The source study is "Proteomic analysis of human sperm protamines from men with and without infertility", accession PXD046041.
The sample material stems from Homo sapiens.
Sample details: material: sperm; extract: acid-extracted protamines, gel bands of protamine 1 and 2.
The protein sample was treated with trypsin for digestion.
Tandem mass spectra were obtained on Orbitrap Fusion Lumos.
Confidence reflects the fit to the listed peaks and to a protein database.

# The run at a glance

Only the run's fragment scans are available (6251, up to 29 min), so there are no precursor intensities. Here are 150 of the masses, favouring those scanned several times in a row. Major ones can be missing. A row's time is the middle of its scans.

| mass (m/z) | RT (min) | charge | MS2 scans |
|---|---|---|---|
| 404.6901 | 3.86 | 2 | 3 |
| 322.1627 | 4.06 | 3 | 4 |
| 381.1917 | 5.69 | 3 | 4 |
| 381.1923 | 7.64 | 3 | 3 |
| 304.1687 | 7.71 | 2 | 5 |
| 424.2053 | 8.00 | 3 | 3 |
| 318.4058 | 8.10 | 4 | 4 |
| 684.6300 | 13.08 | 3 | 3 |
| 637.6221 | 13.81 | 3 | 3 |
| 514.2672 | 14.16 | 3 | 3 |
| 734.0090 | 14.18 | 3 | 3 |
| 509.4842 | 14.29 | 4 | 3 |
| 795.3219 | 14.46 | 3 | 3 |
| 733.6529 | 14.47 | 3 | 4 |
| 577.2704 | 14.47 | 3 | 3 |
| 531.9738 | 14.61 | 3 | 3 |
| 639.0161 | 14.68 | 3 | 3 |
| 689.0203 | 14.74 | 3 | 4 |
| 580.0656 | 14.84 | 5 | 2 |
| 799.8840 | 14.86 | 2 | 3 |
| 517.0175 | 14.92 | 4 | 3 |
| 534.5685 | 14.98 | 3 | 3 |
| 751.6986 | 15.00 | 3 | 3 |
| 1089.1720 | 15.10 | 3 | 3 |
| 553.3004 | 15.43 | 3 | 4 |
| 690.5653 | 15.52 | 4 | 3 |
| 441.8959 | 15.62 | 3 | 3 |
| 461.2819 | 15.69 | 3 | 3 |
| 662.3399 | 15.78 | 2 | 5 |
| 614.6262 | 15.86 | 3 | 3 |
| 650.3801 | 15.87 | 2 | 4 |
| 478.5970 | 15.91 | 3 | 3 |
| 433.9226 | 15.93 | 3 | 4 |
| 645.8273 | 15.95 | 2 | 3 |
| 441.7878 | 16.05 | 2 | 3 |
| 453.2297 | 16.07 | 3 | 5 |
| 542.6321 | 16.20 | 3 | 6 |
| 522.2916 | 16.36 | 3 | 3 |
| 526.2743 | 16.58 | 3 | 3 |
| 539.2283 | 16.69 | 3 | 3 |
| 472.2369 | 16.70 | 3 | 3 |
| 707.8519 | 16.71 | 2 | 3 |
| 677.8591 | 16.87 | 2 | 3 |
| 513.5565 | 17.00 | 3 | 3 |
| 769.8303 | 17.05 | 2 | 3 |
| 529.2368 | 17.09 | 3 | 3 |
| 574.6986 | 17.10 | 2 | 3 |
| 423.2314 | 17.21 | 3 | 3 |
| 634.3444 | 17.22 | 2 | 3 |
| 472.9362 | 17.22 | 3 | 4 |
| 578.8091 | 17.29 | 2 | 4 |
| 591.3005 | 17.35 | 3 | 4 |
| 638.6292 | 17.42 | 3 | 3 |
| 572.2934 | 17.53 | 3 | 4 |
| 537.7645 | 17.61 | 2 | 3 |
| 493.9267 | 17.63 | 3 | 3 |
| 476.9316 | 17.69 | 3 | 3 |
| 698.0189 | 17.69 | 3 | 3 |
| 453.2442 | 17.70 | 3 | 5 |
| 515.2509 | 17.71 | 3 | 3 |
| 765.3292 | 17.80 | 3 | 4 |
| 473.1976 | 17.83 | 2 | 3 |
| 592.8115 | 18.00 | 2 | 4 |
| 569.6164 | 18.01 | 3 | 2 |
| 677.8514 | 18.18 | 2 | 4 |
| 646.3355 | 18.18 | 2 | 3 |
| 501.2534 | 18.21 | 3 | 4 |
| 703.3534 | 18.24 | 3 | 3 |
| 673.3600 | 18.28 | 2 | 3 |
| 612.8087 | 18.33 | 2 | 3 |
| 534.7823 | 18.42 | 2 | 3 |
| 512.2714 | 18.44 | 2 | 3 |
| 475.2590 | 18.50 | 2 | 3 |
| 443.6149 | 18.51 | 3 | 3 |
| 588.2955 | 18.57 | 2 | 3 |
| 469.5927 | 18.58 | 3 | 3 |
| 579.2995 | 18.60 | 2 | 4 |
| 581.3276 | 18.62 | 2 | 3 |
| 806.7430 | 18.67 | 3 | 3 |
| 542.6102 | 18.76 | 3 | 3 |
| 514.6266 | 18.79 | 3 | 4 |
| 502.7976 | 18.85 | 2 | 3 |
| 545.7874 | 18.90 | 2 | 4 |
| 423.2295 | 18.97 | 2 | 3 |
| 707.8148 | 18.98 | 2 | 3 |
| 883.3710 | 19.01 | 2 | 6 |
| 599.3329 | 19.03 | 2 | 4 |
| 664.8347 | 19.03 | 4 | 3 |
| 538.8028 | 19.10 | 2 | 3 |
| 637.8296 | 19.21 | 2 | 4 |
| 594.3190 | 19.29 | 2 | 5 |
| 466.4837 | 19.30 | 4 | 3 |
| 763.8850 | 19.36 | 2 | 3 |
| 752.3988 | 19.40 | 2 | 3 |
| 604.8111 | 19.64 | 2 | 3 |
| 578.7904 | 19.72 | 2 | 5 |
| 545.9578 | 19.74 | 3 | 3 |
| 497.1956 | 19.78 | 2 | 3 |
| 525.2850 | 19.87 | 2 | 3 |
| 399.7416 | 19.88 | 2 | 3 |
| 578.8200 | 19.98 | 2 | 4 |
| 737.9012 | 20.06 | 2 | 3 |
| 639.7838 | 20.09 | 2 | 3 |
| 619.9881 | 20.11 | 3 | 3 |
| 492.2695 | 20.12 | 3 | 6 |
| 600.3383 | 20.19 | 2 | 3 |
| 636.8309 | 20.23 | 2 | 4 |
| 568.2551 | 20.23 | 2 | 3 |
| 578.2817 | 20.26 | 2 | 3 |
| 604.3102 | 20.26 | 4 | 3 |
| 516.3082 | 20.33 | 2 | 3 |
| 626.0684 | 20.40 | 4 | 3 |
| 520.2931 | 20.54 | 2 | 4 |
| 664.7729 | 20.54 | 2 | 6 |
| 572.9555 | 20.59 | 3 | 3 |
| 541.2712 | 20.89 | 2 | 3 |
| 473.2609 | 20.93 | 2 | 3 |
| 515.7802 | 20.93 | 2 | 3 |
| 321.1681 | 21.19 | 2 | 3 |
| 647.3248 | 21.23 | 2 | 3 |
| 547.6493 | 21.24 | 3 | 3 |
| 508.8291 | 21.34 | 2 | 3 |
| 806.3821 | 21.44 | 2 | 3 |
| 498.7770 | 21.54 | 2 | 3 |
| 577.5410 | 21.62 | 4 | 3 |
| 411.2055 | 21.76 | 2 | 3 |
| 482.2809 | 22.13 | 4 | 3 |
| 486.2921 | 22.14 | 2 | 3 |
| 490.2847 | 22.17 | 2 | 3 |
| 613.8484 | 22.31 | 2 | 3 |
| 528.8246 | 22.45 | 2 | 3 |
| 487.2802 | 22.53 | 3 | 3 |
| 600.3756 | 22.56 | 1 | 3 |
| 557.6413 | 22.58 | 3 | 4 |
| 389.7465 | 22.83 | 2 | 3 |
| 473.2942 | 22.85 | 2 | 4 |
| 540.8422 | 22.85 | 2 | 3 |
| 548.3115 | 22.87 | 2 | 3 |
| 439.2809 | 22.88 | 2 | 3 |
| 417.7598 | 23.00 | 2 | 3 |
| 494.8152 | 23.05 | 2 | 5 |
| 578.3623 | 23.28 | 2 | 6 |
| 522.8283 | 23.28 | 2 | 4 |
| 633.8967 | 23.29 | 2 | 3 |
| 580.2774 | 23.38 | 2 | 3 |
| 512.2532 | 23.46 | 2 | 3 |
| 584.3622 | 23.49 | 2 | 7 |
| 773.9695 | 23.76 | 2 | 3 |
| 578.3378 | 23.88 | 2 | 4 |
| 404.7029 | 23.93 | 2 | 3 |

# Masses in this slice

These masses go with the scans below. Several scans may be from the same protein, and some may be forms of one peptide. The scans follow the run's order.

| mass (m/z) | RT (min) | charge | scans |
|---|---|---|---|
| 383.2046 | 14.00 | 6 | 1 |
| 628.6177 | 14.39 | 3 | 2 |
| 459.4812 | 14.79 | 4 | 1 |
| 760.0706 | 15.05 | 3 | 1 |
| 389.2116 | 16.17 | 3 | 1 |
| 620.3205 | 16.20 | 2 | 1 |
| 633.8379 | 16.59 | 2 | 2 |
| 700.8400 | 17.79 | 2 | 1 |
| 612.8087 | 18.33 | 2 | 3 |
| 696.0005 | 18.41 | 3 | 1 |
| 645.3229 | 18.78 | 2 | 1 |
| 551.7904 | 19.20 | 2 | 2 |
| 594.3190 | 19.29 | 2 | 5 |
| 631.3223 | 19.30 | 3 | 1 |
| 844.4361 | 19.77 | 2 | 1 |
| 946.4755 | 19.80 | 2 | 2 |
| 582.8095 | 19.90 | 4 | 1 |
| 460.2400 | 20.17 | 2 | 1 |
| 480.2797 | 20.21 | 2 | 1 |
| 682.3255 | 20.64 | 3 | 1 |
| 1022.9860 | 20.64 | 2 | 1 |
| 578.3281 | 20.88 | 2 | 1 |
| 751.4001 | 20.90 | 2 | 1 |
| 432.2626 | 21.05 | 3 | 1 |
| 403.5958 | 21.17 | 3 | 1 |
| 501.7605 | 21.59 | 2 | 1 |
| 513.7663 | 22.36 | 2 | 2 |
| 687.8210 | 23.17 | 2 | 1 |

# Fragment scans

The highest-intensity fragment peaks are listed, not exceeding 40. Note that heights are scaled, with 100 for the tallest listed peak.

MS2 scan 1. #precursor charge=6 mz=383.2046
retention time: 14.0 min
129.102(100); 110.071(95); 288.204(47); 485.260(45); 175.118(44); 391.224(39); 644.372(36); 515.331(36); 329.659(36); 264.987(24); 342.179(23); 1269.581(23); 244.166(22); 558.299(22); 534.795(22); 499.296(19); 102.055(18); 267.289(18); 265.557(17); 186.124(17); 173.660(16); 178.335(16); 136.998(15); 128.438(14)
Peak labels: 175.12 -> y1 +R; 288.20 -> y2 +L; 515.33 -> y4 +QV; 644.37 -> y5 +E; 391.22 -> y6++ +H; 485.26 -> y8++ +ST; 534.80 -> y9++ +V; 186.12 -> int GK; 102.06 -> immonium E; 110.07 -> immonium H
Matches:
- TKVM[Oxidation]DVHDGKVVSTHEQVLR	0.90

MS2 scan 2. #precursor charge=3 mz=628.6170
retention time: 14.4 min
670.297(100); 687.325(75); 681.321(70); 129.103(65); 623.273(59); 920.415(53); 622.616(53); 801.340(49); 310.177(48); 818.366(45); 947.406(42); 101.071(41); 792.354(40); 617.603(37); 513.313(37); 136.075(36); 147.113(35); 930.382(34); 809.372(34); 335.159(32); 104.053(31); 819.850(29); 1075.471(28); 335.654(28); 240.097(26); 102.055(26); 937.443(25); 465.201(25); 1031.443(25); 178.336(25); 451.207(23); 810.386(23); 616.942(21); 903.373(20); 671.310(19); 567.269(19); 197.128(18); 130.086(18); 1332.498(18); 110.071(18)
Peak labels: 147.11 -> y1 +K; 310.18 -> y2 +Y; 567.27 -> y4 +QE; 681.32 -> y5 +N; 809.37 -> y6 +Q; 937.44 -> y7 +Q; 687.33 -> b5; 818.37 -> b6 +M; 947.41 -> b7 +E; 1075.47 -> b8 +Q; 129.10 -> y1-H2O; 130.09 -> y1-NH3; 792.35 -> y6-NH3; 920.42 -> y7-NH3; 670.30 -> b5-NH3; 335.16 -> b5-H2O++; 335.65 -> b5-NH3++; 801.34 -> b6-NH3; 930.38 -> b7-NH3; 465.20 -> b7-H2O++; 101.07 -> a1; 622.62 -> precursor-H2O+++; 102.06 -> immonium E; 104.05 -> immonium M; 136.08 -> immonium Y
Matches:
- QLRC[Carbamidomethyl]EMEQQNQEYK	0.99

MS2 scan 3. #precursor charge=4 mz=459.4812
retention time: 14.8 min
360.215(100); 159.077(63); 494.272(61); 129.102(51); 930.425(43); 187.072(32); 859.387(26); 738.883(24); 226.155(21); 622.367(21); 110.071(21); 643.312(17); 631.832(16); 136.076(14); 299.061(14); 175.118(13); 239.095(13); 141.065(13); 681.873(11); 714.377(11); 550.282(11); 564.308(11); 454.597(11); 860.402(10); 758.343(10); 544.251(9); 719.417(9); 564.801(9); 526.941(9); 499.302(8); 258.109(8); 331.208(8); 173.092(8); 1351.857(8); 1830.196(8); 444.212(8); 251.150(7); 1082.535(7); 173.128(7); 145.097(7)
Peak labels: 175.12 -> y1 +R; 331.21 -> y3 +VG; 494.27 -> y4 +Y; 622.37 -> y5 +K; 719.42 -> y6 +P; 360.22 -> y6++; 631.83 -> y11++; 738.88 -> y13++ +DV; 550.28 -> y15+++ +AT; 187.07 -> b2 +DA; 258.11 -> b3 +A; 444.21 -> b9++; 159.08 -> a2; 145.10 -> int AT-CO; 173.09 -> int AT; 226.16 -> int PK; 136.08 -> immonium Y
Matches:
- DAATDVASRNDPKYVGR	0.99

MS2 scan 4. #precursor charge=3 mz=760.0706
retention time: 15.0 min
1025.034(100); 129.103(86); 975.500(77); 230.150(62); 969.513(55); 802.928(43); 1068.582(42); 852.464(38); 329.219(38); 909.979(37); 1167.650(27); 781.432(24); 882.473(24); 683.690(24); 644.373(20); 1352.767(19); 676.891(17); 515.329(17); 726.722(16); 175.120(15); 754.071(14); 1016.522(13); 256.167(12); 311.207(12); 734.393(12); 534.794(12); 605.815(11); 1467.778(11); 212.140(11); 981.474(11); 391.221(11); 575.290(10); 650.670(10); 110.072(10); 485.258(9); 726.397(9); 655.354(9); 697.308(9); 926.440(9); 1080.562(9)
Against scan 1, this peptide measures about 15.99 Da lighter. Shared peaks include that scan's y1, y4, y5, y6++, y8++ and y9++.
Peak labels: 175.12 -> y1 +R; 515.33 -> y4 +QVL; 644.37 -> y5 +E; 781.43 -> y6 +H; 391.22 -> y6++; 882.47 -> y7 +T; 969.51 -> y8 +S; 485.26 -> y8++; 1068.58 -> y9 +V; 534.79 -> y9++; 1167.65 -> y10 +V; 1352.77 -> y12 +GK; 676.89 -> y12++; 734.39 -> y13++ +D; 802.93 -> y14++ +H; 852.46 -> y15++ +V; 909.98 -> y16++ +D; 975.50 -> y17++ +M; 650.67 -> y17+++; 1025.03 -> y18++ +V; 683.69 -> y18+++; 230.15 -> b2 +TK; 329.22 -> b3 +V; 575.29 -> b5 +MD; 926.44 -> b8 +VHD; 605.82 -> b11++ +GKV; 655.35 -> b12++ +V; 1016.52 -> y18-NH3++; 1080.56 -> y19-NH3++; 212.14 -> b2-H2O; 311.21 -> b3-H2O; 754.07 -> precursor-H2O+++; 110.07 -> immonium H
Matches:
- TKVMDVHDGKVVSTHEQVLR	0.99

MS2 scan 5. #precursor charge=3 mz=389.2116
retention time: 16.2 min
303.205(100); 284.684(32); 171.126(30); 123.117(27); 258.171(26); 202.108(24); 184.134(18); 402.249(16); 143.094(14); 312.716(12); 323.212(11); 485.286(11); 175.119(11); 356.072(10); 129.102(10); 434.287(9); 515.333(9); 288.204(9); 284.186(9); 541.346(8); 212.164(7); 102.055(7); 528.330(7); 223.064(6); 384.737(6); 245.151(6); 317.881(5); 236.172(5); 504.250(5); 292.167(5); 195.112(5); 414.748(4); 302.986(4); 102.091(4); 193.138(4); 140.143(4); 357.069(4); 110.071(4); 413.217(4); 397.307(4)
Peak labels: 175.12 -> y1 +R; 288.20 -> y2 +L; 402.25 -> y3 +N; 515.33 -> y4 +L; 258.17 -> y4++; 292.17 -> b2 +KY; 504.25 -> b4-H2O; 102.06 -> immonium E
Matches:
- KYETELNLR	0.99

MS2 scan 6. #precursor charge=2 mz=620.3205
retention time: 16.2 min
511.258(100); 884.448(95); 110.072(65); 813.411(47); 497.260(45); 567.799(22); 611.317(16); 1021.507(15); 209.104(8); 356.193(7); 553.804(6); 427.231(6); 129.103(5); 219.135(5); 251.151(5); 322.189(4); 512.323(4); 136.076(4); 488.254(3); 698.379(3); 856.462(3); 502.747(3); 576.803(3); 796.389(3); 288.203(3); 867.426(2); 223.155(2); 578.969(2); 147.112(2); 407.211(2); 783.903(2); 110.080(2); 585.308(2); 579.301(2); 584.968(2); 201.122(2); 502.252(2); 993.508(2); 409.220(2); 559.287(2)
Peak labels: 219.14 -> y2 +LS; 356.19 -> y3 +H; 427.23 -> y4 +A; 512.32 -> b4; 698.38 -> b6 +GE; 813.41 -> b7 +D; 407.21 -> b7++; 884.45 -> b8 +A; 1021.51 -> b9 +H; 511.26 -> b9++; 567.80 -> b10++ +L; 201.12 -> y2-H2O; 409.22 -> y4-H2O; 796.39 -> b7-NH3; 867.43 -> b8-NH3; 502.25 -> b9-H2O++; 502.75 -> b9-NH3++; 559.29 -> b10-NH3++; 993.51 -> a9; 611.32 -> precursor-H2O++; 209.10 -> int AH; 223.16 -> int HL-CO; 251.15 -> int HL; 322.19 -> int AHL; 110.07 -> immonium H
Matches:
- RLLEGEDAHLS	0.99

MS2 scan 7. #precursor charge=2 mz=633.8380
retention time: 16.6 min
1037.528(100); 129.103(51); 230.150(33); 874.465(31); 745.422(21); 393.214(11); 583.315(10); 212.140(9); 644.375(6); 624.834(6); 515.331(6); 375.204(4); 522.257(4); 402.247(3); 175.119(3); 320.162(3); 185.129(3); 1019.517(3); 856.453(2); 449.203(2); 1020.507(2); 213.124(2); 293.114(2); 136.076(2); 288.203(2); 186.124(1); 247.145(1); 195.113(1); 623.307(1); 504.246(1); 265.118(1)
Against scan 5, the neutral mass is about 101.05 Da heavier. The peaks in common include scan 5's y1, y2, y3 and y4. Moved by the same mass: that scan's b2 to 393.21 (b3 here).
Peak labels: 175.12 -> y1 +R; 288.20 -> y2 +L; 402.25 -> y3 +N; 515.33 -> y4 +L; 644.38 -> y5 +E; 745.42 -> y6 +T; 874.47 -> y7 +E; 1037.53 -> y8 +Y; 583.32 -> y9++ +K; 230.15 -> b2 +TK; 393.21 -> b3 +Y; 522.26 -> b4 +E; 623.31 -> b5 +T; 856.45 -> y7-H2O; 1019.52 -> y8-H2O; 1020.51 -> y8-NH3; 212.14 -> b2-H2O; 213.12 -> b2-NH3; 375.20 -> b3-H2O; 504.25 -> b4-H2O; 624.83 -> precursor-H2O++; 265.12 -> int YE-CO; 293.11 -> int YE; 136.08 -> immonium Y
Matches:
- TKYETELNLR	0.99

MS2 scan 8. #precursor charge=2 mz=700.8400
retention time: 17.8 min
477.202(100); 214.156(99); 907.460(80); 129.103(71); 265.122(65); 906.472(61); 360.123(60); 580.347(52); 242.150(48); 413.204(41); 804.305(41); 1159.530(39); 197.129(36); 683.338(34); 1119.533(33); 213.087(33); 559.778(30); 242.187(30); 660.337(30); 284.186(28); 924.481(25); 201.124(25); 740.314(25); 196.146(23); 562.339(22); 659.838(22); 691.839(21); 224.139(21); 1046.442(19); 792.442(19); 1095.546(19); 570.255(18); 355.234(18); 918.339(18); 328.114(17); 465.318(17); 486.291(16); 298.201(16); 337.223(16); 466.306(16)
Peak labels: 265.12 -> y2 +M[Oxidation]V; 477.20 -> y4 +PD; 804.31 -> y7 +PDD; 918.34 -> y8 +N; 1046.44 -> y9 +K; 1159.53 -> y10 +L; 242.15 -> b2 +QI; 355.23 -> b3 +L; 924.48 -> b8; 201.12 -> y2-CH4SO; 413.20 -> y4-CH4SO; 740.31 -> y7-CH4SO; 224.14 -> b2-H2O; 337.22 -> b3-H2O; 465.32 -> b4-H2O; 466.31 -> b4-NH3; 580.35 -> b5-NH3; 906.47 -> b8-H2O; 907.46 -> b8-NH3; 1119.53 -> b10-NH3; 559.78 -> b10-H2O++; 214.16 -> a2; 691.84 -> precursor-H2O++; 213.09 -> int PD; 242.19 -> int LK; 328.11 -> int PDD; 360.12 -> int PDM[Oxidation]
Matches:
- QILKNPDDPDM[Oxidation]V	0.99

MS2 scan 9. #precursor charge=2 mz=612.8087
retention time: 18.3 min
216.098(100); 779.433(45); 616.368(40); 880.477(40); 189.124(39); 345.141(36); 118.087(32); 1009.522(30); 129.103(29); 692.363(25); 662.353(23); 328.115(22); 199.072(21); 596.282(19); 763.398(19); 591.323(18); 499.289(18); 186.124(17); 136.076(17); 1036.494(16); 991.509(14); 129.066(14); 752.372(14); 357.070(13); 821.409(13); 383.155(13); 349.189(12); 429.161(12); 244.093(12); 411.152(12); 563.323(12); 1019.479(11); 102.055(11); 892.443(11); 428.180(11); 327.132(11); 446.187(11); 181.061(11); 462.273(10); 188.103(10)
Peak labels: 118.09 -> y1 +V; 189.12 -> y2 +A; 616.37 -> y6; 779.43 -> y7 +Y; 880.48 -> y8 +T; 1009.52 -> y9 +E; 216.10 -> b2 +TN; 345.14 -> b3 +E; 446.19 -> b4 +T; 1036.49 -> b9; 991.51 -> y9-H2O; 199.07 -> b2-NH3; 327.13 -> b3-H2O; 328.12 -> b3-NH3; 428.18 -> b4-H2O; 429.16 -> b4-NH3; 1019.48 -> b9-NH3; 188.10 -> a2; 186.12 -> int GK; 244.09 -> int NE; 349.19 -> int YGK; 462.27 -> int YGKL; 102.06 -> immonium E; 136.08 -> immonium Y
Matches:
- TNETYGKLEAV	0.99

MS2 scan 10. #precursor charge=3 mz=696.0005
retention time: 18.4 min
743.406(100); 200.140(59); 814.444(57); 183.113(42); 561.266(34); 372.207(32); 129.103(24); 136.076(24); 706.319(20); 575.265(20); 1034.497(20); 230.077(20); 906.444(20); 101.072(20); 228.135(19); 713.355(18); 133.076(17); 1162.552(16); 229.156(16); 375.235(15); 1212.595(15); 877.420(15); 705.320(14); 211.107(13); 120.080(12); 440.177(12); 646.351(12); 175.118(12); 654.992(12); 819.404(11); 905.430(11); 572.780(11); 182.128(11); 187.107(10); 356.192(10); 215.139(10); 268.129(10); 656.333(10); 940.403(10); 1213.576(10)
Peak labels: 175.12 -> y1 +R; 375.24 -> y3 +LS; 646.35 -> y6 +GVD; 743.41 -> y7 +P; 372.21 -> y7++; 814.44 -> y8 +A; 268.13 -> b3-NH3; 230.08 -> int GGD; 101.07 -> immonium Q
Matches:
- GQVGGDVNVEMDAAPGVDLSR	0.90

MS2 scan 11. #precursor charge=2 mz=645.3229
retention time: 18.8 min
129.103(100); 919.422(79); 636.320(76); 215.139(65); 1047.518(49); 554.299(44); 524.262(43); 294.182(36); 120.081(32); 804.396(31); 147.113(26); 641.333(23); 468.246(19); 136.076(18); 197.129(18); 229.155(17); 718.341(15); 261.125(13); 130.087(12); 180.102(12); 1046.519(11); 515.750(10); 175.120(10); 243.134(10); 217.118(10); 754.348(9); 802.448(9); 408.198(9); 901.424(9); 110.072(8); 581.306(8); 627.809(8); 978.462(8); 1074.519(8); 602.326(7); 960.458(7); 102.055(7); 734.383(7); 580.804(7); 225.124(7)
Peak labels: 147.11 -> y1 +K; 294.18 -> y2 +F; 554.30 -> y4 +PY; 641.33 -> y5 +S; 804.40 -> y6 +Y; 919.42 -> y7 +D; 1047.52 -> y8 +K; 524.26 -> y8++; 580.80 -> y9++ +I; 243.13 -> b2 +EI; 129.10 -> y1-H2O; 130.09 -> y1-NH3; 515.75 -> y8-NH3++; 225.12 -> b2-H2O; 468.25 -> b4-H2O; 718.34 -> b6-H2O; 408.20 -> b7-H2O++; 978.46 -> b8-H2O; 102.06 -> a1; 215.14 -> a2; 636.32 -> precursor-H2O++; 261.13 -> int PY; 120.08 -> immonium F; 136.08 -> immonium Y; 581.31 -> y9++ 13C
Matches:
- EIKDYSPYFK	0.99

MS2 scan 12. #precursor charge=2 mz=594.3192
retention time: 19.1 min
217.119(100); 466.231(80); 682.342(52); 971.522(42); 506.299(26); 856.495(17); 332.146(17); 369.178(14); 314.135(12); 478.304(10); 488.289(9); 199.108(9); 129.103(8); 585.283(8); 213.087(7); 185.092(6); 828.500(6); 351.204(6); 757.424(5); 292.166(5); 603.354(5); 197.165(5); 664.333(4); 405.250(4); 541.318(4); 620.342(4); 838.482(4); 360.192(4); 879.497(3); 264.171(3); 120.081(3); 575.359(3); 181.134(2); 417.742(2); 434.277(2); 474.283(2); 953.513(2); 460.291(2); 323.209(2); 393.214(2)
Peak labels: 217.12 -> y2 +PT; 332.15 -> y3 +D; 682.34 -> y7; 292.17 -> b2 +KY; 393.21 -> b3 +T; 506.30 -> b4 +L; 603.35 -> b5 +P; 757.42 -> b7 +PG; 856.50 -> b8 +V; 971.52 -> b9 +D; 199.11 -> y2-H2O; 314.14 -> y3-H2O; 664.33 -> y7-H2O; 488.29 -> b4-H2O; 838.48 -> b8-H2O; 953.51 -> b9-H2O; 264.17 -> a2; 478.30 -> a4; 575.36 -> a5; 828.50 -> a8; 185.09 -> int DP-CO; 213.09 -> int DP; 351.20 -> int PPGV; 369.18 -> int PGVD; 466.23 -> int PPGVD
Matches:
- KYTLPPGVDPT	0.99

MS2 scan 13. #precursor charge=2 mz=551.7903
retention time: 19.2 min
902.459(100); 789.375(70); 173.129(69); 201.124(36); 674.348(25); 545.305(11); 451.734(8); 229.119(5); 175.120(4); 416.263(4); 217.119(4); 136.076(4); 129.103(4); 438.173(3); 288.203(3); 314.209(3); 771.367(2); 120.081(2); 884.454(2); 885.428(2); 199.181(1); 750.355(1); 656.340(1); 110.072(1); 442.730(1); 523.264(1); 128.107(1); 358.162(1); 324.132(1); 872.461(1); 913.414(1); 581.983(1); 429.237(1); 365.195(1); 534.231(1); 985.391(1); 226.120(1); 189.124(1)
Peak labels: 175.12 -> y1 +R; 288.20 -> y2 +L; 416.26 -> y3 +Q; 545.31 -> y4 +E; 674.35 -> y5 +E; 789.38 -> y6 +D; 902.46 -> y7 +I; 451.73 -> y7++; 201.12 -> b2 +SI; 314.21 -> b3 +I; 429.24 -> b4 +D; 656.34 -> y5-H2O; 771.37 -> y6-H2O; 884.45 -> y7-H2O; 885.43 -> y7-NH3; 442.73 -> y7-H2O++; 173.13 -> a2; 229.12 -> int ID; 358.16 -> int IDE
Matches:
- SIIDEEQLR	0.99

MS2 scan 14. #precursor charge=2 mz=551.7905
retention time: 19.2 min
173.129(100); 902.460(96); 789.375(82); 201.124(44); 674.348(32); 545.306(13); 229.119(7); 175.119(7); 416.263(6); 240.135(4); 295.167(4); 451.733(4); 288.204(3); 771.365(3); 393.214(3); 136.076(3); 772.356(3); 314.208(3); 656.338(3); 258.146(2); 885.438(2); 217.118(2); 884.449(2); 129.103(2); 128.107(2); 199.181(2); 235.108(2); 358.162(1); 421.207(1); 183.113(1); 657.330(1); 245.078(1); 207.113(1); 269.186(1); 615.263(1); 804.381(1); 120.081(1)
Same precursor as scan 13 and at about the same time. The peaks in common include scan 13's y1, y2, y3, y4, y5, y6, y7 and y7++.
Peak labels: 175.12 -> y1 +R; 288.20 -> y2 +L; 416.26 -> y3 +Q; 545.31 -> y4 +E; 674.35 -> y5 +E; 789.38 -> y6 +D; 902.46 -> y7 +I; 451.73 -> y7++; 201.12 -> b2 +SI; 314.21 -> b3 +I; 656.34 -> y5-H2O; 771.37 -> y6-H2O; 772.36 -> y6-NH3; 884.45 -> y7-H2O; 885.44 -> y7-NH3; 183.11 -> b2-H2O; 173.13 -> a2; 229.12 -> int ID; 245.08 -> int DE; 358.16 -> int IDE
Matches:
- SIIDEEQLR	0.99

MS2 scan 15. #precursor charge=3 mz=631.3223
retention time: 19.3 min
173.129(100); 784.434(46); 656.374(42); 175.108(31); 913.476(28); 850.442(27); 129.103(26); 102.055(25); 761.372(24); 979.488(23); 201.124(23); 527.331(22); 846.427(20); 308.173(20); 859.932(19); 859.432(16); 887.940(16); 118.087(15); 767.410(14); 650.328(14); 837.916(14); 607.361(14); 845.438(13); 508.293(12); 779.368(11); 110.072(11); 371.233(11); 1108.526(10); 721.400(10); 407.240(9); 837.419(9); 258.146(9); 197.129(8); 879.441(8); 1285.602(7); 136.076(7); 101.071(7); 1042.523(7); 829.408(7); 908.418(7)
Peak labels: 118.09 -> y1 +V; 175.11 -> y2 +G; 527.33 -> y5 +RPV; 656.37 -> y6 +E; 784.43 -> y7 +Q; 913.48 -> y8 +E; 1042.52 -> y9 +E; 1285.60 -> y11 +NE; 846.43 -> y15++; 201.12 -> b2 +SL; 258.15 -> b3 +G; 371.23 -> b4 +L; 508.29 -> b5 +H; 607.36 -> b6 +V; 721.40 -> b7 +N; 850.44 -> b8 +E; 979.49 -> b9 +E; 1108.53 -> b10 +E; 761.37 -> b13++ +QER; 859.43 -> b15++ +PV; 887.94 -> b16++ +G; 767.41 -> y7-NH3; 837.42 -> y15-H2O++; 837.92 -> y15-NH3++; 173.13 -> a2; 197.13 -> int PV; 308.17 -> int GLH; 407.24 -> int GLHV; 101.07 -> immonium Q; 102.06 -> immonium E; 110.07 -> immonium H; 859.93 -> b15++ 13C
Matches:
- SLGLHVNEEEQERPVGV	0.99

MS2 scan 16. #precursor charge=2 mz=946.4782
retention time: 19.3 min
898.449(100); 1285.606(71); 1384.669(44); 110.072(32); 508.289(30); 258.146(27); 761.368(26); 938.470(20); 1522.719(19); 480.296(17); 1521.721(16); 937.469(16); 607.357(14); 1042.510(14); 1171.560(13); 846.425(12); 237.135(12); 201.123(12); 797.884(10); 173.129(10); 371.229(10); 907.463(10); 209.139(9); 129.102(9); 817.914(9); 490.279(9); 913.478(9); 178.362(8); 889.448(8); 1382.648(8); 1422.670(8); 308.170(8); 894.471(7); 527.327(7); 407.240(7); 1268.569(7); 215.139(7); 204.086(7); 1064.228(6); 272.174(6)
Same neutral mass as scan 15, at another charge and at about the same time. Shared peaks include that scan's b5, b6, b13++, y5, y8, y9, y11 and y15++.
Peak labels: 527.33 -> y5; 913.48 -> y8 +EQE; 1042.51 -> y9 +E; 1171.56 -> y10 +E; 1285.61 -> y11 +N; 1384.67 -> y12 +V; 817.91 -> y14++ +LH; 846.43 -> y15++ +G; 201.12 -> b2 +SL; 258.15 -> b3 +G; 371.23 -> b4 +L; 508.29 -> b5 +H; 607.36 -> b6 +V; 1521.72 -> b13; 761.37 -> b13++; 1268.57 -> y11-NH3; 490.28 -> b5-H2O; 173.13 -> a2; 480.30 -> a5; 937.47 -> precursor-H2O++; 209.14 -> int HV-CO; 237.14 -> int HV; 308.17 -> int GLH; 407.24 -> int GLHV; 110.07 -> immonium H; 1522.72 -> b13 13C
Matches:
- SLGLHVNEEEQERPVGV	0.99

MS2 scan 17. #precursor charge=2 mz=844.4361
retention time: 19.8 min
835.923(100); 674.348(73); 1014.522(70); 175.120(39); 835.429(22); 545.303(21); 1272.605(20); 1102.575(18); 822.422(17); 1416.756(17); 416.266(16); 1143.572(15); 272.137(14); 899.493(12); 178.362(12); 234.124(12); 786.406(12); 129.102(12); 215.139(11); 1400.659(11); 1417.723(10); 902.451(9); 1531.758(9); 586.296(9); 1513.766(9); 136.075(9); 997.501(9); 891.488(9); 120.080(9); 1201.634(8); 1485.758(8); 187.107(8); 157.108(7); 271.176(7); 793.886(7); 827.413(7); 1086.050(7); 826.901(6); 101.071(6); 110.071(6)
Against scan 14, this peptide measures about 585.29 Da heavier. The peaks in common include scan 14's y1, y3, y4, y5 and y7. Shifted by that mass: that scan's b2 to 786.41 (b7 here), b3 to 899.49 (b8 here).
Peak labels: 175.12 -> y1 +R; 416.27 -> y3 +QL; 545.30 -> y4 +E; 674.35 -> y5 +E; 902.45 -> y7 +ID; 1102.58 -> y9 +SI; 1201.63 -> y10 +V; 1416.76 -> y12 +NT; 1531.76 -> y13 +D; 272.14 -> b2 +RD; 586.30 -> b5 +NTV; 786.41 -> b7 +SI; 899.49 -> b8 +I; 1014.52 -> b9 +D; 1143.57 -> b10 +E; 1272.61 -> b11 +E; 1400.66 -> b12 +Q; 1513.77 -> b13 +L; 157.11 -> y1-H2O; 271.18 -> y2-NH3; 997.50 -> b9-NH3; 1485.76 -> a13; 835.43 -> precursor-H2O++; 835.92 -> precursor-NH3++; 187.11 -> int VS; 101.07 -> immonium Q
Matches:
- RDNTVSIIDEEQLR	0.99

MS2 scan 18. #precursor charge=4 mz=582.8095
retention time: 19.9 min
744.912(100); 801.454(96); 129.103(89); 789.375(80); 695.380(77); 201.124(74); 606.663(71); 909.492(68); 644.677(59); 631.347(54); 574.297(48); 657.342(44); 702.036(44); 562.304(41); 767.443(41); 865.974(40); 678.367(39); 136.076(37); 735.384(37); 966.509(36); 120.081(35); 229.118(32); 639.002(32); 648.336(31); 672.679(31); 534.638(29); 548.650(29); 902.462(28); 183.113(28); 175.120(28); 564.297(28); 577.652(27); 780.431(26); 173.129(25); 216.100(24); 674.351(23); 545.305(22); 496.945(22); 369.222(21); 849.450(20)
Relative to scan 17, the neutral mass is about 640.35 Da heavier. Recurring here: scan 17's y1, y4, y5 and y7.
Peak labels: 175.12 -> y1 +R; 545.31 -> y4 +EQL; 674.35 -> y5 +E; 789.38 -> y6 +D; 902.46 -> y7 +I; 672.68 -> y17+++; 564.30 -> b10++; 657.34 -> b12++ +VS; 780.43 -> b7-NH3; 648.34 -> b12-H2O++
Matches:
- SKPSQIRDNTVSIIDEEQLR	0.90

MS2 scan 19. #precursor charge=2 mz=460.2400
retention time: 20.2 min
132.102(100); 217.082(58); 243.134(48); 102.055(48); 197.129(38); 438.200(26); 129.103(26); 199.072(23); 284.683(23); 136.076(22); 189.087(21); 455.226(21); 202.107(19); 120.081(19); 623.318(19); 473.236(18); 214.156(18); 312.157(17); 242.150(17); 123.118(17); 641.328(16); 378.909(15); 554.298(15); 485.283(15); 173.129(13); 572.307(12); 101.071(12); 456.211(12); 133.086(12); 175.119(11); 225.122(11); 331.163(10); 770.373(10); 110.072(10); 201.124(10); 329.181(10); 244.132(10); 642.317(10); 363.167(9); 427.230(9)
Peak labels: 132.10 -> y1 +I; 242.15 -> b2 +QL; 329.18 -> b3 +S; 473.24 -> b5 +SG; 572.31 -> b6 +V; 243.13 -> y2-H2O; 225.12 -> b2-NH3; 312.16 -> b3-NH3; 455.23 -> b5-H2O; 456.21 -> b5-NH3; 554.30 -> b6-H2O; 641.33 -> b7-H2O; 642.32 -> b7-NH3; 770.37 -> b8-H2O; 101.07 -> a1; 214.16 -> a2; 173.13 -> int LS-CO; 189.09 -> int SE-CO; 199.07 -> int SE-H2O; 201.12 -> int LS; 217.08 -> int SE; 331.16 -> int SSGV; 102.06 -> immonium E
Matches:
- QLSSGVSEI	0.99

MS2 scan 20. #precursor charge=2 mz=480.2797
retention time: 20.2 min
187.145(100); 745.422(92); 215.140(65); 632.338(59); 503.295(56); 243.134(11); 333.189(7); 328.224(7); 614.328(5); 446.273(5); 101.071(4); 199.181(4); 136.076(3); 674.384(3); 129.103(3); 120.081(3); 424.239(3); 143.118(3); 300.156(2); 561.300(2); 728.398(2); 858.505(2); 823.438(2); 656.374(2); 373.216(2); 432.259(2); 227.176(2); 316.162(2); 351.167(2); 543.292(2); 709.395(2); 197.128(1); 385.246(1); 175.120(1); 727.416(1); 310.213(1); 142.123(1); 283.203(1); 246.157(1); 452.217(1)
Peak labels: 246.16 -> y2 +RA; 333.19 -> y3 +S; 446.27 -> y4 +I; 503.30 -> y5 +G; 632.34 -> y6 +E; 745.42 -> y7 +L; 373.22 -> y7++; 858.51 -> y8 +L; 215.14 -> b2 +TL; 328.22 -> b3 +L; 316.16 -> y3-NH3; 614.33 -> y6-H2O; 727.42 -> y7-H2O; 728.40 -> y7-NH3; 197.13 -> b2-H2O; 310.21 -> b3-H2O; 187.15 -> a2; 199.18 -> int LL-CO; 227.18 -> int LL; 243.13 -> int LE; 300.16 -> int LEG
Matches:
- TLLEGISRA	0.99

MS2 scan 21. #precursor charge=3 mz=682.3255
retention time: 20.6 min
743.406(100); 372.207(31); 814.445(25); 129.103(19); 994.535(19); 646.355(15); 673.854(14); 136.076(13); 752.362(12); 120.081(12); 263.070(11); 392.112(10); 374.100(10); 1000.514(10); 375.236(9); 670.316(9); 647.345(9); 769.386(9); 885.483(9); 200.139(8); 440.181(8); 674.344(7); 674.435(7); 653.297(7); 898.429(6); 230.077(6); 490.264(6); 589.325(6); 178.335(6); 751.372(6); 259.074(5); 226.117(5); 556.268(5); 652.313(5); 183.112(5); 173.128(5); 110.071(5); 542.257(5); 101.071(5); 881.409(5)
Relative to scan 10, the neutral mass is about 41.03 Da lighter. Recurring here: that scan's y3, y6, y7, y7++ and y8.
Peak labels: 375.24 -> y3 +LSR; 490.26 -> y4 +D; 646.36 -> y6 +GV; 743.41 -> y7 +P; 372.21 -> y7++; 814.45 -> y8 +A; 885.48 -> y9 +A; 1000.51 -> y10 +D; 556.27 -> b6; 670.32 -> b7 +N; 769.39 -> b8 +V; 898.43 -> b9 +E; 440.18 -> b5-NH3; 652.31 -> b7-H2O; 653.30 -> b7-NH3; 751.37 -> b8-H2O; 752.36 -> b8-NH3; 881.41 -> b9-NH3; 101.07 -> a1; 200.14 -> a2; 230.08 -> int GGD; 263.07 -> int M[Oxidation]D; 374.10 -> int EM[Oxidation]D-H2O; 392.11 -> int EM[Oxidation]D
Matches:
- QVGGDVNVEM[Oxidation]DAAPGVDLSR	0.99

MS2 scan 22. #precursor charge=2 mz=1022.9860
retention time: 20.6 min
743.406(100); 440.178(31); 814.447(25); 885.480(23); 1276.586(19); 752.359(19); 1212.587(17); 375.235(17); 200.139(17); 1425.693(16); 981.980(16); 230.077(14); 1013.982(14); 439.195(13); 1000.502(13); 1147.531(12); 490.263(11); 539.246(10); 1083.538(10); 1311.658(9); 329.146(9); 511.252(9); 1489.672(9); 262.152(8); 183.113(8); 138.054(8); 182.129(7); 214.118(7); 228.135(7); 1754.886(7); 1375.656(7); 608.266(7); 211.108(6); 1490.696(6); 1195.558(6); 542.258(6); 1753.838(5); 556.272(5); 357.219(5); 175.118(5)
Same neutral mass as scan 21, at another charge and at about the same time. The peaks in common include scan 21's b6, y3, y4, y7, y8, y9 and y10.
Peak labels: 175.12 -> y1 +R; 262.15 -> y2 +S; 375.24 -> y3 +L; 490.26 -> y4 +D; 743.41 -> y7 +PGV; 814.45 -> y8 +A; 885.48 -> y9 +A; 1000.50 -> y10 +D; 1147.53 -> y11 +M[Oxidation]; 1276.59 -> y12 +E; 1375.66 -> y13 +V; 228.14 -> b2 +QV; 556.27 -> b6; 1083.54 -> y11-CH4SO; 1212.59 -> y12-CH4SO; 1311.66 -> y13-CH4SO; 1425.69 -> y14-CH4SO; 1753.84 -> y18-CH4SO; 211.11 -> b2-NH3; 439.20 -> b5-H2O; 440.18 -> b5-NH3; 539.25 -> b6-NH3; 752.36 -> b8-NH3; 200.14 -> a2; 1013.98 -> precursor-H2O++; 214.12 -> int VN; 230.08 -> int GGD; 329.15 -> int DVN
Matches:
- QVGGDVNVEM[Oxidation]DAAPGVDLSR	0.99

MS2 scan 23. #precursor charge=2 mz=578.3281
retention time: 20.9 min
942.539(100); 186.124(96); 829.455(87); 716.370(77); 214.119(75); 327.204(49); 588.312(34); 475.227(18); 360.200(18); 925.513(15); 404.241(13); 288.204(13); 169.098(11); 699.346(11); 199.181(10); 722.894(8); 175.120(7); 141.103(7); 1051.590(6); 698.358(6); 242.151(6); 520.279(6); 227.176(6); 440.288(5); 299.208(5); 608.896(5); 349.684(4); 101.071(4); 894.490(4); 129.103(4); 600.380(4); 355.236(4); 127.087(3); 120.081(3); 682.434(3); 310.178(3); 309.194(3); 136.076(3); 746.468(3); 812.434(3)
Peak labels: 175.12 -> y1 +R; 360.20 -> y3 +NA; 475.23 -> y4 +D; 588.31 -> y5 +I; 716.37 -> y6 +Q; 829.46 -> y7 +L; 942.54 -> y8 +I; 214.12 -> b2 +NV; 327.20 -> b3 +I; 440.29 -> b4 +L; 698.36 -> y6-H2O; 699.35 -> y6-NH3; 349.68 -> y6-H2O++; 812.43 -> y7-NH3; 925.51 -> y8-NH3; 309.19 -> b3-H2O; 310.18 -> b3-NH3; 186.12 -> a2; 299.21 -> a3; 199.18 -> int IL-CO; 227.18 -> int IL; 242.15 -> int LQ; 355.24 -> int ILQ; 101.07 -> immonium Q
Matches:
- NVILQIDNAR	0.50
- NVLLQIDNAR	0.50
The sequence fits with Ile and with Leu.

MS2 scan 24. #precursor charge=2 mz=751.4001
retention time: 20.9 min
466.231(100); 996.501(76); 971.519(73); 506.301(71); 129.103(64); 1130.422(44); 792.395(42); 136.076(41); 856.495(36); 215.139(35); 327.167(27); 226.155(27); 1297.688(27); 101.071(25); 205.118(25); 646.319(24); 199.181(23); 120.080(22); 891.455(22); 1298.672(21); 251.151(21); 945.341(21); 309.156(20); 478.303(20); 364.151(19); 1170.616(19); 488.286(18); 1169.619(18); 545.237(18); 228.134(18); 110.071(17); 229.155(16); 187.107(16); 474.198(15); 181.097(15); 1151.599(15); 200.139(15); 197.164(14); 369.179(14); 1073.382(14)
Compared with scan 12, the neutral mass is about 314.16 Da heavier. Shared peaks include scan 12's b4, b8 and b9. Shifted by that mass: that scan's y7 to 996.50 (y10 here).
Peak labels: 205.12 -> y2 +VS; 996.50 -> y10; 506.30 -> b4; 856.50 -> b8; 971.52 -> b9 +D; 1169.62 -> b11 +PT; 1297.69 -> b12 +Q; 187.11 -> y2-H2O; 488.29 -> b4-H2O; 1151.60 -> b11-H2O; 478.30 -> a4; 309.16 -> int PTQ-H2O; 327.17 -> int PTQ; 369.18 -> int PGVD; 466.23 -> int PPGVD; 101.07 -> immonium Q; 136.08 -> immonium Y; 1170.62 -> b11 13C
Matches:
- KYTLPPGVDPTQVS	0.90

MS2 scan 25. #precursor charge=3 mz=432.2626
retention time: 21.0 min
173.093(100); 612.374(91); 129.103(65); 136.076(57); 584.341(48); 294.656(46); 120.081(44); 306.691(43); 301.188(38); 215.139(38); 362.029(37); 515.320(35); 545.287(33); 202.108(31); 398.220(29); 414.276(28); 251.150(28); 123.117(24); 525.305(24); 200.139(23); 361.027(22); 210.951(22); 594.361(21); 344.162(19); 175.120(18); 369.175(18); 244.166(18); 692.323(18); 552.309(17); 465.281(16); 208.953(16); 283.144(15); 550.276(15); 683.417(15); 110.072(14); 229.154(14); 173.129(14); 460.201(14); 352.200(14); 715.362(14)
Peak labels: 244.17 -> y2 +PK; 301.19 -> y3 +G; 414.28 -> y4 +L; 515.32 -> y5 +T; 612.37 -> y6 +P; 306.69 -> y6++; 584.34 -> b5; 683.42 -> b6 +V; 129.10 -> y1-H2O; 594.36 -> y6-H2O; 200.14 -> a2
Matches:
- NLKIDVPTLGPK	0.99

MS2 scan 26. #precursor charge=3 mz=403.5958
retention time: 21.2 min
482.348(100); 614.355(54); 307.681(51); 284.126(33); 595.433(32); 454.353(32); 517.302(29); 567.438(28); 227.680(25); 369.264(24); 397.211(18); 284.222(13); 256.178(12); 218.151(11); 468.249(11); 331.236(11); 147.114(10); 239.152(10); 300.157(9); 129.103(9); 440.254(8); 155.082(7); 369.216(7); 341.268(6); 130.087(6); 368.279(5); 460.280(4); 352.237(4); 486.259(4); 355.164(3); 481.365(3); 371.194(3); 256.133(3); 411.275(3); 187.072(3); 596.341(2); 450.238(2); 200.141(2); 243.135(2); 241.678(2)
Peak labels: 147.11 -> y1 +K; 218.15 -> y2 +A; 331.24 -> y3 +L; 460.28 -> y4 +E; 517.30 -> y5 +G; 614.36 -> y6 +P; 307.68 -> y6++; 256.18 -> b2 +VR; 369.26 -> b3 +L; 482.35 -> b4 +L; 241.68 -> b4++; 595.43 -> b5 +L; 129.10 -> y1-H2O; 130.09 -> y1-NH3; 200.14 -> y2-H2O; 596.34 -> y6-H2O; 239.15 -> b2-NH3; 352.24 -> b3-NH3; 341.27 -> a3; 454.35 -> a4; 567.44 -> a5; 155.08 -> int PG; 187.07 -> int GE; 243.14 -> int EL; 284.13 -> int PGE; 300.16 -> int GEL; 371.19 -> int GELA; 397.21 -> int LPGE; 468.25 -> int PGELA
Matches:
- VRLLLPGELAK	0.99

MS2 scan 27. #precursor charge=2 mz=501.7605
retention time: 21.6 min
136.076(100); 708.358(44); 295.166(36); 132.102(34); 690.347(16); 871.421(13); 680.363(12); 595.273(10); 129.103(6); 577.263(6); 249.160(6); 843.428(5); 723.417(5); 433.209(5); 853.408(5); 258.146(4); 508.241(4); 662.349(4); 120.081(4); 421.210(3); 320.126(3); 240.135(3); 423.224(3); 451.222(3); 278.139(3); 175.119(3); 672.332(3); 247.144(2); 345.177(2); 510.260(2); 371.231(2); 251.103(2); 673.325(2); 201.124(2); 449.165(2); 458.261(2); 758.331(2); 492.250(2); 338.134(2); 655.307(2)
Peak labels: 132.10 -> y1 +I; 295.17 -> y2 +Y; 258.15 -> b2 +KE; 345.18 -> b3 +S; 508.24 -> b4 +Y; 595.27 -> b5 +S; 708.36 -> b6 +I; 871.42 -> b7 +Y; 240.14 -> b2-H2O; 577.26 -> b5-H2O; 690.35 -> b6-H2O; 853.41 -> b7-H2O; 680.36 -> a6; 843.43 -> a7; 201.12 -> int SI; 251.10 -> int SY; 320.13 -> int SYS-H2O; 338.13 -> int SYS; 451.22 -> int SYSI; 136.08 -> immonium Y
Matches:
- KESYSIYI	0.99

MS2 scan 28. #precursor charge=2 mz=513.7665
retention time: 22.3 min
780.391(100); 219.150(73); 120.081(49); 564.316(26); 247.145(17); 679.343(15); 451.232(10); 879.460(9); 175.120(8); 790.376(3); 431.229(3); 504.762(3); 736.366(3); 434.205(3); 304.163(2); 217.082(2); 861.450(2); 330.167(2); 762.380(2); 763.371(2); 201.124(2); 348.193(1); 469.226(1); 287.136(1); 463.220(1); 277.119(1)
Peak labels: 175.12 -> y1 +R; 304.16 -> y2 +E; 451.23 -> y3 +F; 564.32 -> y4 +I; 679.34 -> y5 +D; 780.39 -> y6 +T; 879.46 -> y7 +V; 247.15 -> b2 +FV; 348.19 -> b3 +T; 463.22 -> b4 +D; 287.14 -> y2-NH3; 434.21 -> y3-NH3; 762.38 -> y6-H2O; 763.37 -> y6-NH3; 861.45 -> y7-H2O; 431.23 -> y7-H2O++; 219.15 -> a2; 504.76 -> precursor-H2O++; 201.12 -> int VT; 217.08 -> int TD; 277.12 -> int FE; 330.17 -> int TDI; 120.08 -> immonium F
Matches:
- FVTDIFER	0.99

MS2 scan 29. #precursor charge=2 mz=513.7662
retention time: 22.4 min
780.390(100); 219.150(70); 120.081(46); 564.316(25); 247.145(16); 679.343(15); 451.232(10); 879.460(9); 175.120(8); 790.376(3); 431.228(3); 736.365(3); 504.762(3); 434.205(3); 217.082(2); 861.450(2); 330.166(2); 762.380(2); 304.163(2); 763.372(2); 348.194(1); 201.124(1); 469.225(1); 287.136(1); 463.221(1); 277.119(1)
Same precursor as scan 28 and at about the same time. The peaks in common include scan 28's b4, y1, y2, y3, y4, y5, y6 and y7.
Peak labels: 175.12 -> y1 +R; 304.16 -> y2 +E; 451.23 -> y3 +F; 564.32 -> y4 +I; 679.34 -> y5 +D; 780.39 -> y6 +T; 879.46 -> y7 +V; 247.15 -> b2 +FV; 348.19 -> b3 +T; 463.22 -> b4 +D; 287.14 -> y2-NH3; 434.21 -> y3-NH3; 762.38 -> y6-H2O; 763.37 -> y6-NH3; 861.45 -> y7-H2O; 431.23 -> y7-H2O++; 219.15 -> a2; 504.76 -> precursor-H2O++; 201.12 -> int VT; 217.08 -> int TD; 277.12 -> int FE; 330.17 -> int TDI; 120.08 -> immonium F
Matches:
- FVTDIFER	0.99

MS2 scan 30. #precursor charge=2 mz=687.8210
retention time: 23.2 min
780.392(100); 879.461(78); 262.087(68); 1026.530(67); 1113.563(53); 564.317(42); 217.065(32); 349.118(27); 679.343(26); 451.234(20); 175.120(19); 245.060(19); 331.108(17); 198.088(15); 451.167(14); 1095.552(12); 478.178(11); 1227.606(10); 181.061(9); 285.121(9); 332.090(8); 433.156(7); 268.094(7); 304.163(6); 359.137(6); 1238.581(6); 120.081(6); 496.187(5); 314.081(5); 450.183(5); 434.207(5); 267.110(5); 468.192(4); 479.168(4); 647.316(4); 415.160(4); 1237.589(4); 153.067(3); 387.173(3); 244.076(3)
Relative to scan 28, the neutral mass is about 348.11 Da heavier. Shared peaks include scan 28's y1, y2, y3, y4, y5, y6 and y7.
Peak labels: 175.12 -> y1 +R; 304.16 -> y2 +E; 451.23 -> y3 +F; 564.32 -> y4 +I; 679.34 -> y5 +D; 780.39 -> y6 +T; 879.46 -> y7 +V; 1026.53 -> y8 +F; 1113.56 -> y9 +S; 1227.61 -> y10 +N; 262.09 -> b2 +M[Oxidation]N; 349.12 -> b3 +S; 496.19 -> b4 +F; 434.21 -> y3-NH3; 1095.55 -> y9-H2O; 198.09 -> b2-CH4SO; 244.08 -> b2-H2O; 245.06 -> b2-NH3; 285.12 -> b3-CH4SO; 331.11 -> b3-H2O; 332.09 -> b3-NH3; 478.18 -> b4-H2O; 468.19 -> a4; 120.08 -> immonium F
Matches:
- M[Oxidation]NSFVTDIFER	0.99

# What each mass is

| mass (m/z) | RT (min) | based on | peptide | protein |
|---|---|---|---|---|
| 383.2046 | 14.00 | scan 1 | TKVM[Oxidation]DVHDGKVVSTHEQVLR | KRT14 (or a close relative), a contaminant |
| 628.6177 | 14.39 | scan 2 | QLRC[Carbamidomethyl]EMEQQNQEYK | KRT14 (or a close relative), a contaminant |
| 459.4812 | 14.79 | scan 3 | DAATDVASRNDPKYVGR | TGM3 |
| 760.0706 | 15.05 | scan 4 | TKVMDVHDGKVVSTHEQVLR | KRT14 (or a close relative), a contaminant |
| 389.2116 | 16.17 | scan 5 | KYETELNLR | KRT14 (or a close relative), a contaminant |
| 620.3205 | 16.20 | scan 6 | RLLEGEDAHLS | KRT14 (or a close relative), a contaminant |
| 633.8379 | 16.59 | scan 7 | TKYETELNLR | KRT14 (or a close relative), a contaminant |
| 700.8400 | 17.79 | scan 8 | QILKNPDDPDM[Oxidation]V | FLG, a contaminant |
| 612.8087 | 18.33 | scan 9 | TNETYGKLEAV | CSTA |
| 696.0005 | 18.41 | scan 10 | GQVGGDVNVEMDAAPGVDLSR | KRT14 (or a close relative), a contaminant |
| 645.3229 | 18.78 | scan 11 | EIKDYSPYFK | KRT14 (or a close relative), a contaminant |
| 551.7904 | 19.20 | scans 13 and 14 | SIIDEEQLR | CYLC2 |
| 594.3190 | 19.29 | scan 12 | KYTLPPGVDPT | HSPB1 |
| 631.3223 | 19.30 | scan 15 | SLGLHVNEEEQERPVGV | CFAP90 |
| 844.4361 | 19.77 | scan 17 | RDNTVSIIDEEQLR | CYLC2 |
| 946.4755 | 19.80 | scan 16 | SLGLHVNEEEQERPVGV | CFAP90 |
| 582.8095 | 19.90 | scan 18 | SKPSQIRDNTVSIIDEEQLR | CYLC2 |
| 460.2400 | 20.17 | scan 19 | QLSSGVSEI | HSPB1 |
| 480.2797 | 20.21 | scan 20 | TLLEGISRA | CABYR |
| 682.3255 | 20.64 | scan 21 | QVGGDVNVEM[Oxidation]DAAPGVDLSR | KRT14 (or a close relative), a contaminant |
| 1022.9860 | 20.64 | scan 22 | QVGGDVNVEM[Oxidation]DAAPGVDLSR | KRT14 (or a close relative), a contaminant |
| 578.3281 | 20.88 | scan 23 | NVILQIDNAR (I or L uncertain) | KRT14 (or a close relative), a contaminant |
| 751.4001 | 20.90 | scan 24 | KYTLPPGVDPTQVS | HSPB1 |
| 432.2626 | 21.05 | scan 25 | NLKIDVPTLGPK | TGM3 |
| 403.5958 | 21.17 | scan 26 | VRLLLPGELAK | H2BC1 (or a close relative) |
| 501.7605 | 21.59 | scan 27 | KESYSIYI | H2BC1 |
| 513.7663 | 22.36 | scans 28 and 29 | FVTDIFER | H2BC1 |
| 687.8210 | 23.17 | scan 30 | M[Oxidation]NSFVTDIFER | H2BC1 |

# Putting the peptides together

- Scans 1, 2, 4, 5, 6, 7, 10, 11, 21, 22 and 23: 9 peptides of Keratin, type I cytoskeletal 14 (KRT14, P02533), a common contaminant. These scans cover residues 158-167, 185-194, 202-211, 262-282, 386-399, 417-427 and 450-469 of its 472 residues. 4 of the peptides could also come from a close relative.
- Scans 3 and 25: 2 peptides of Protein-glutamine gamma-glutamyltransferase E (TGM3, Q08188). These scans cover residues 202-218 and 641-652 of its 693 residues.
- Scans 12, 19 and 24: 3 peptides of Heat shock protein beta-1 (HSPB1, P04792). These scans cover residues 80-88 and 141-154 of its 205 residues.
- Scans 13, 14, 17 and 18: 3 peptides of Cylicin-2 (CYLC2, Q14093). These scans cover residues 49-68 of its 348 residues.
- Scans 26, 27, 28, 29 and 30: 4 peptides of Histone H2B type 1-A (H2BC1, Q96A08). These scans cover residues 36-43, 64-74 and 100-110 of its 127 residues. 1 of the peptides could also come from a close relative.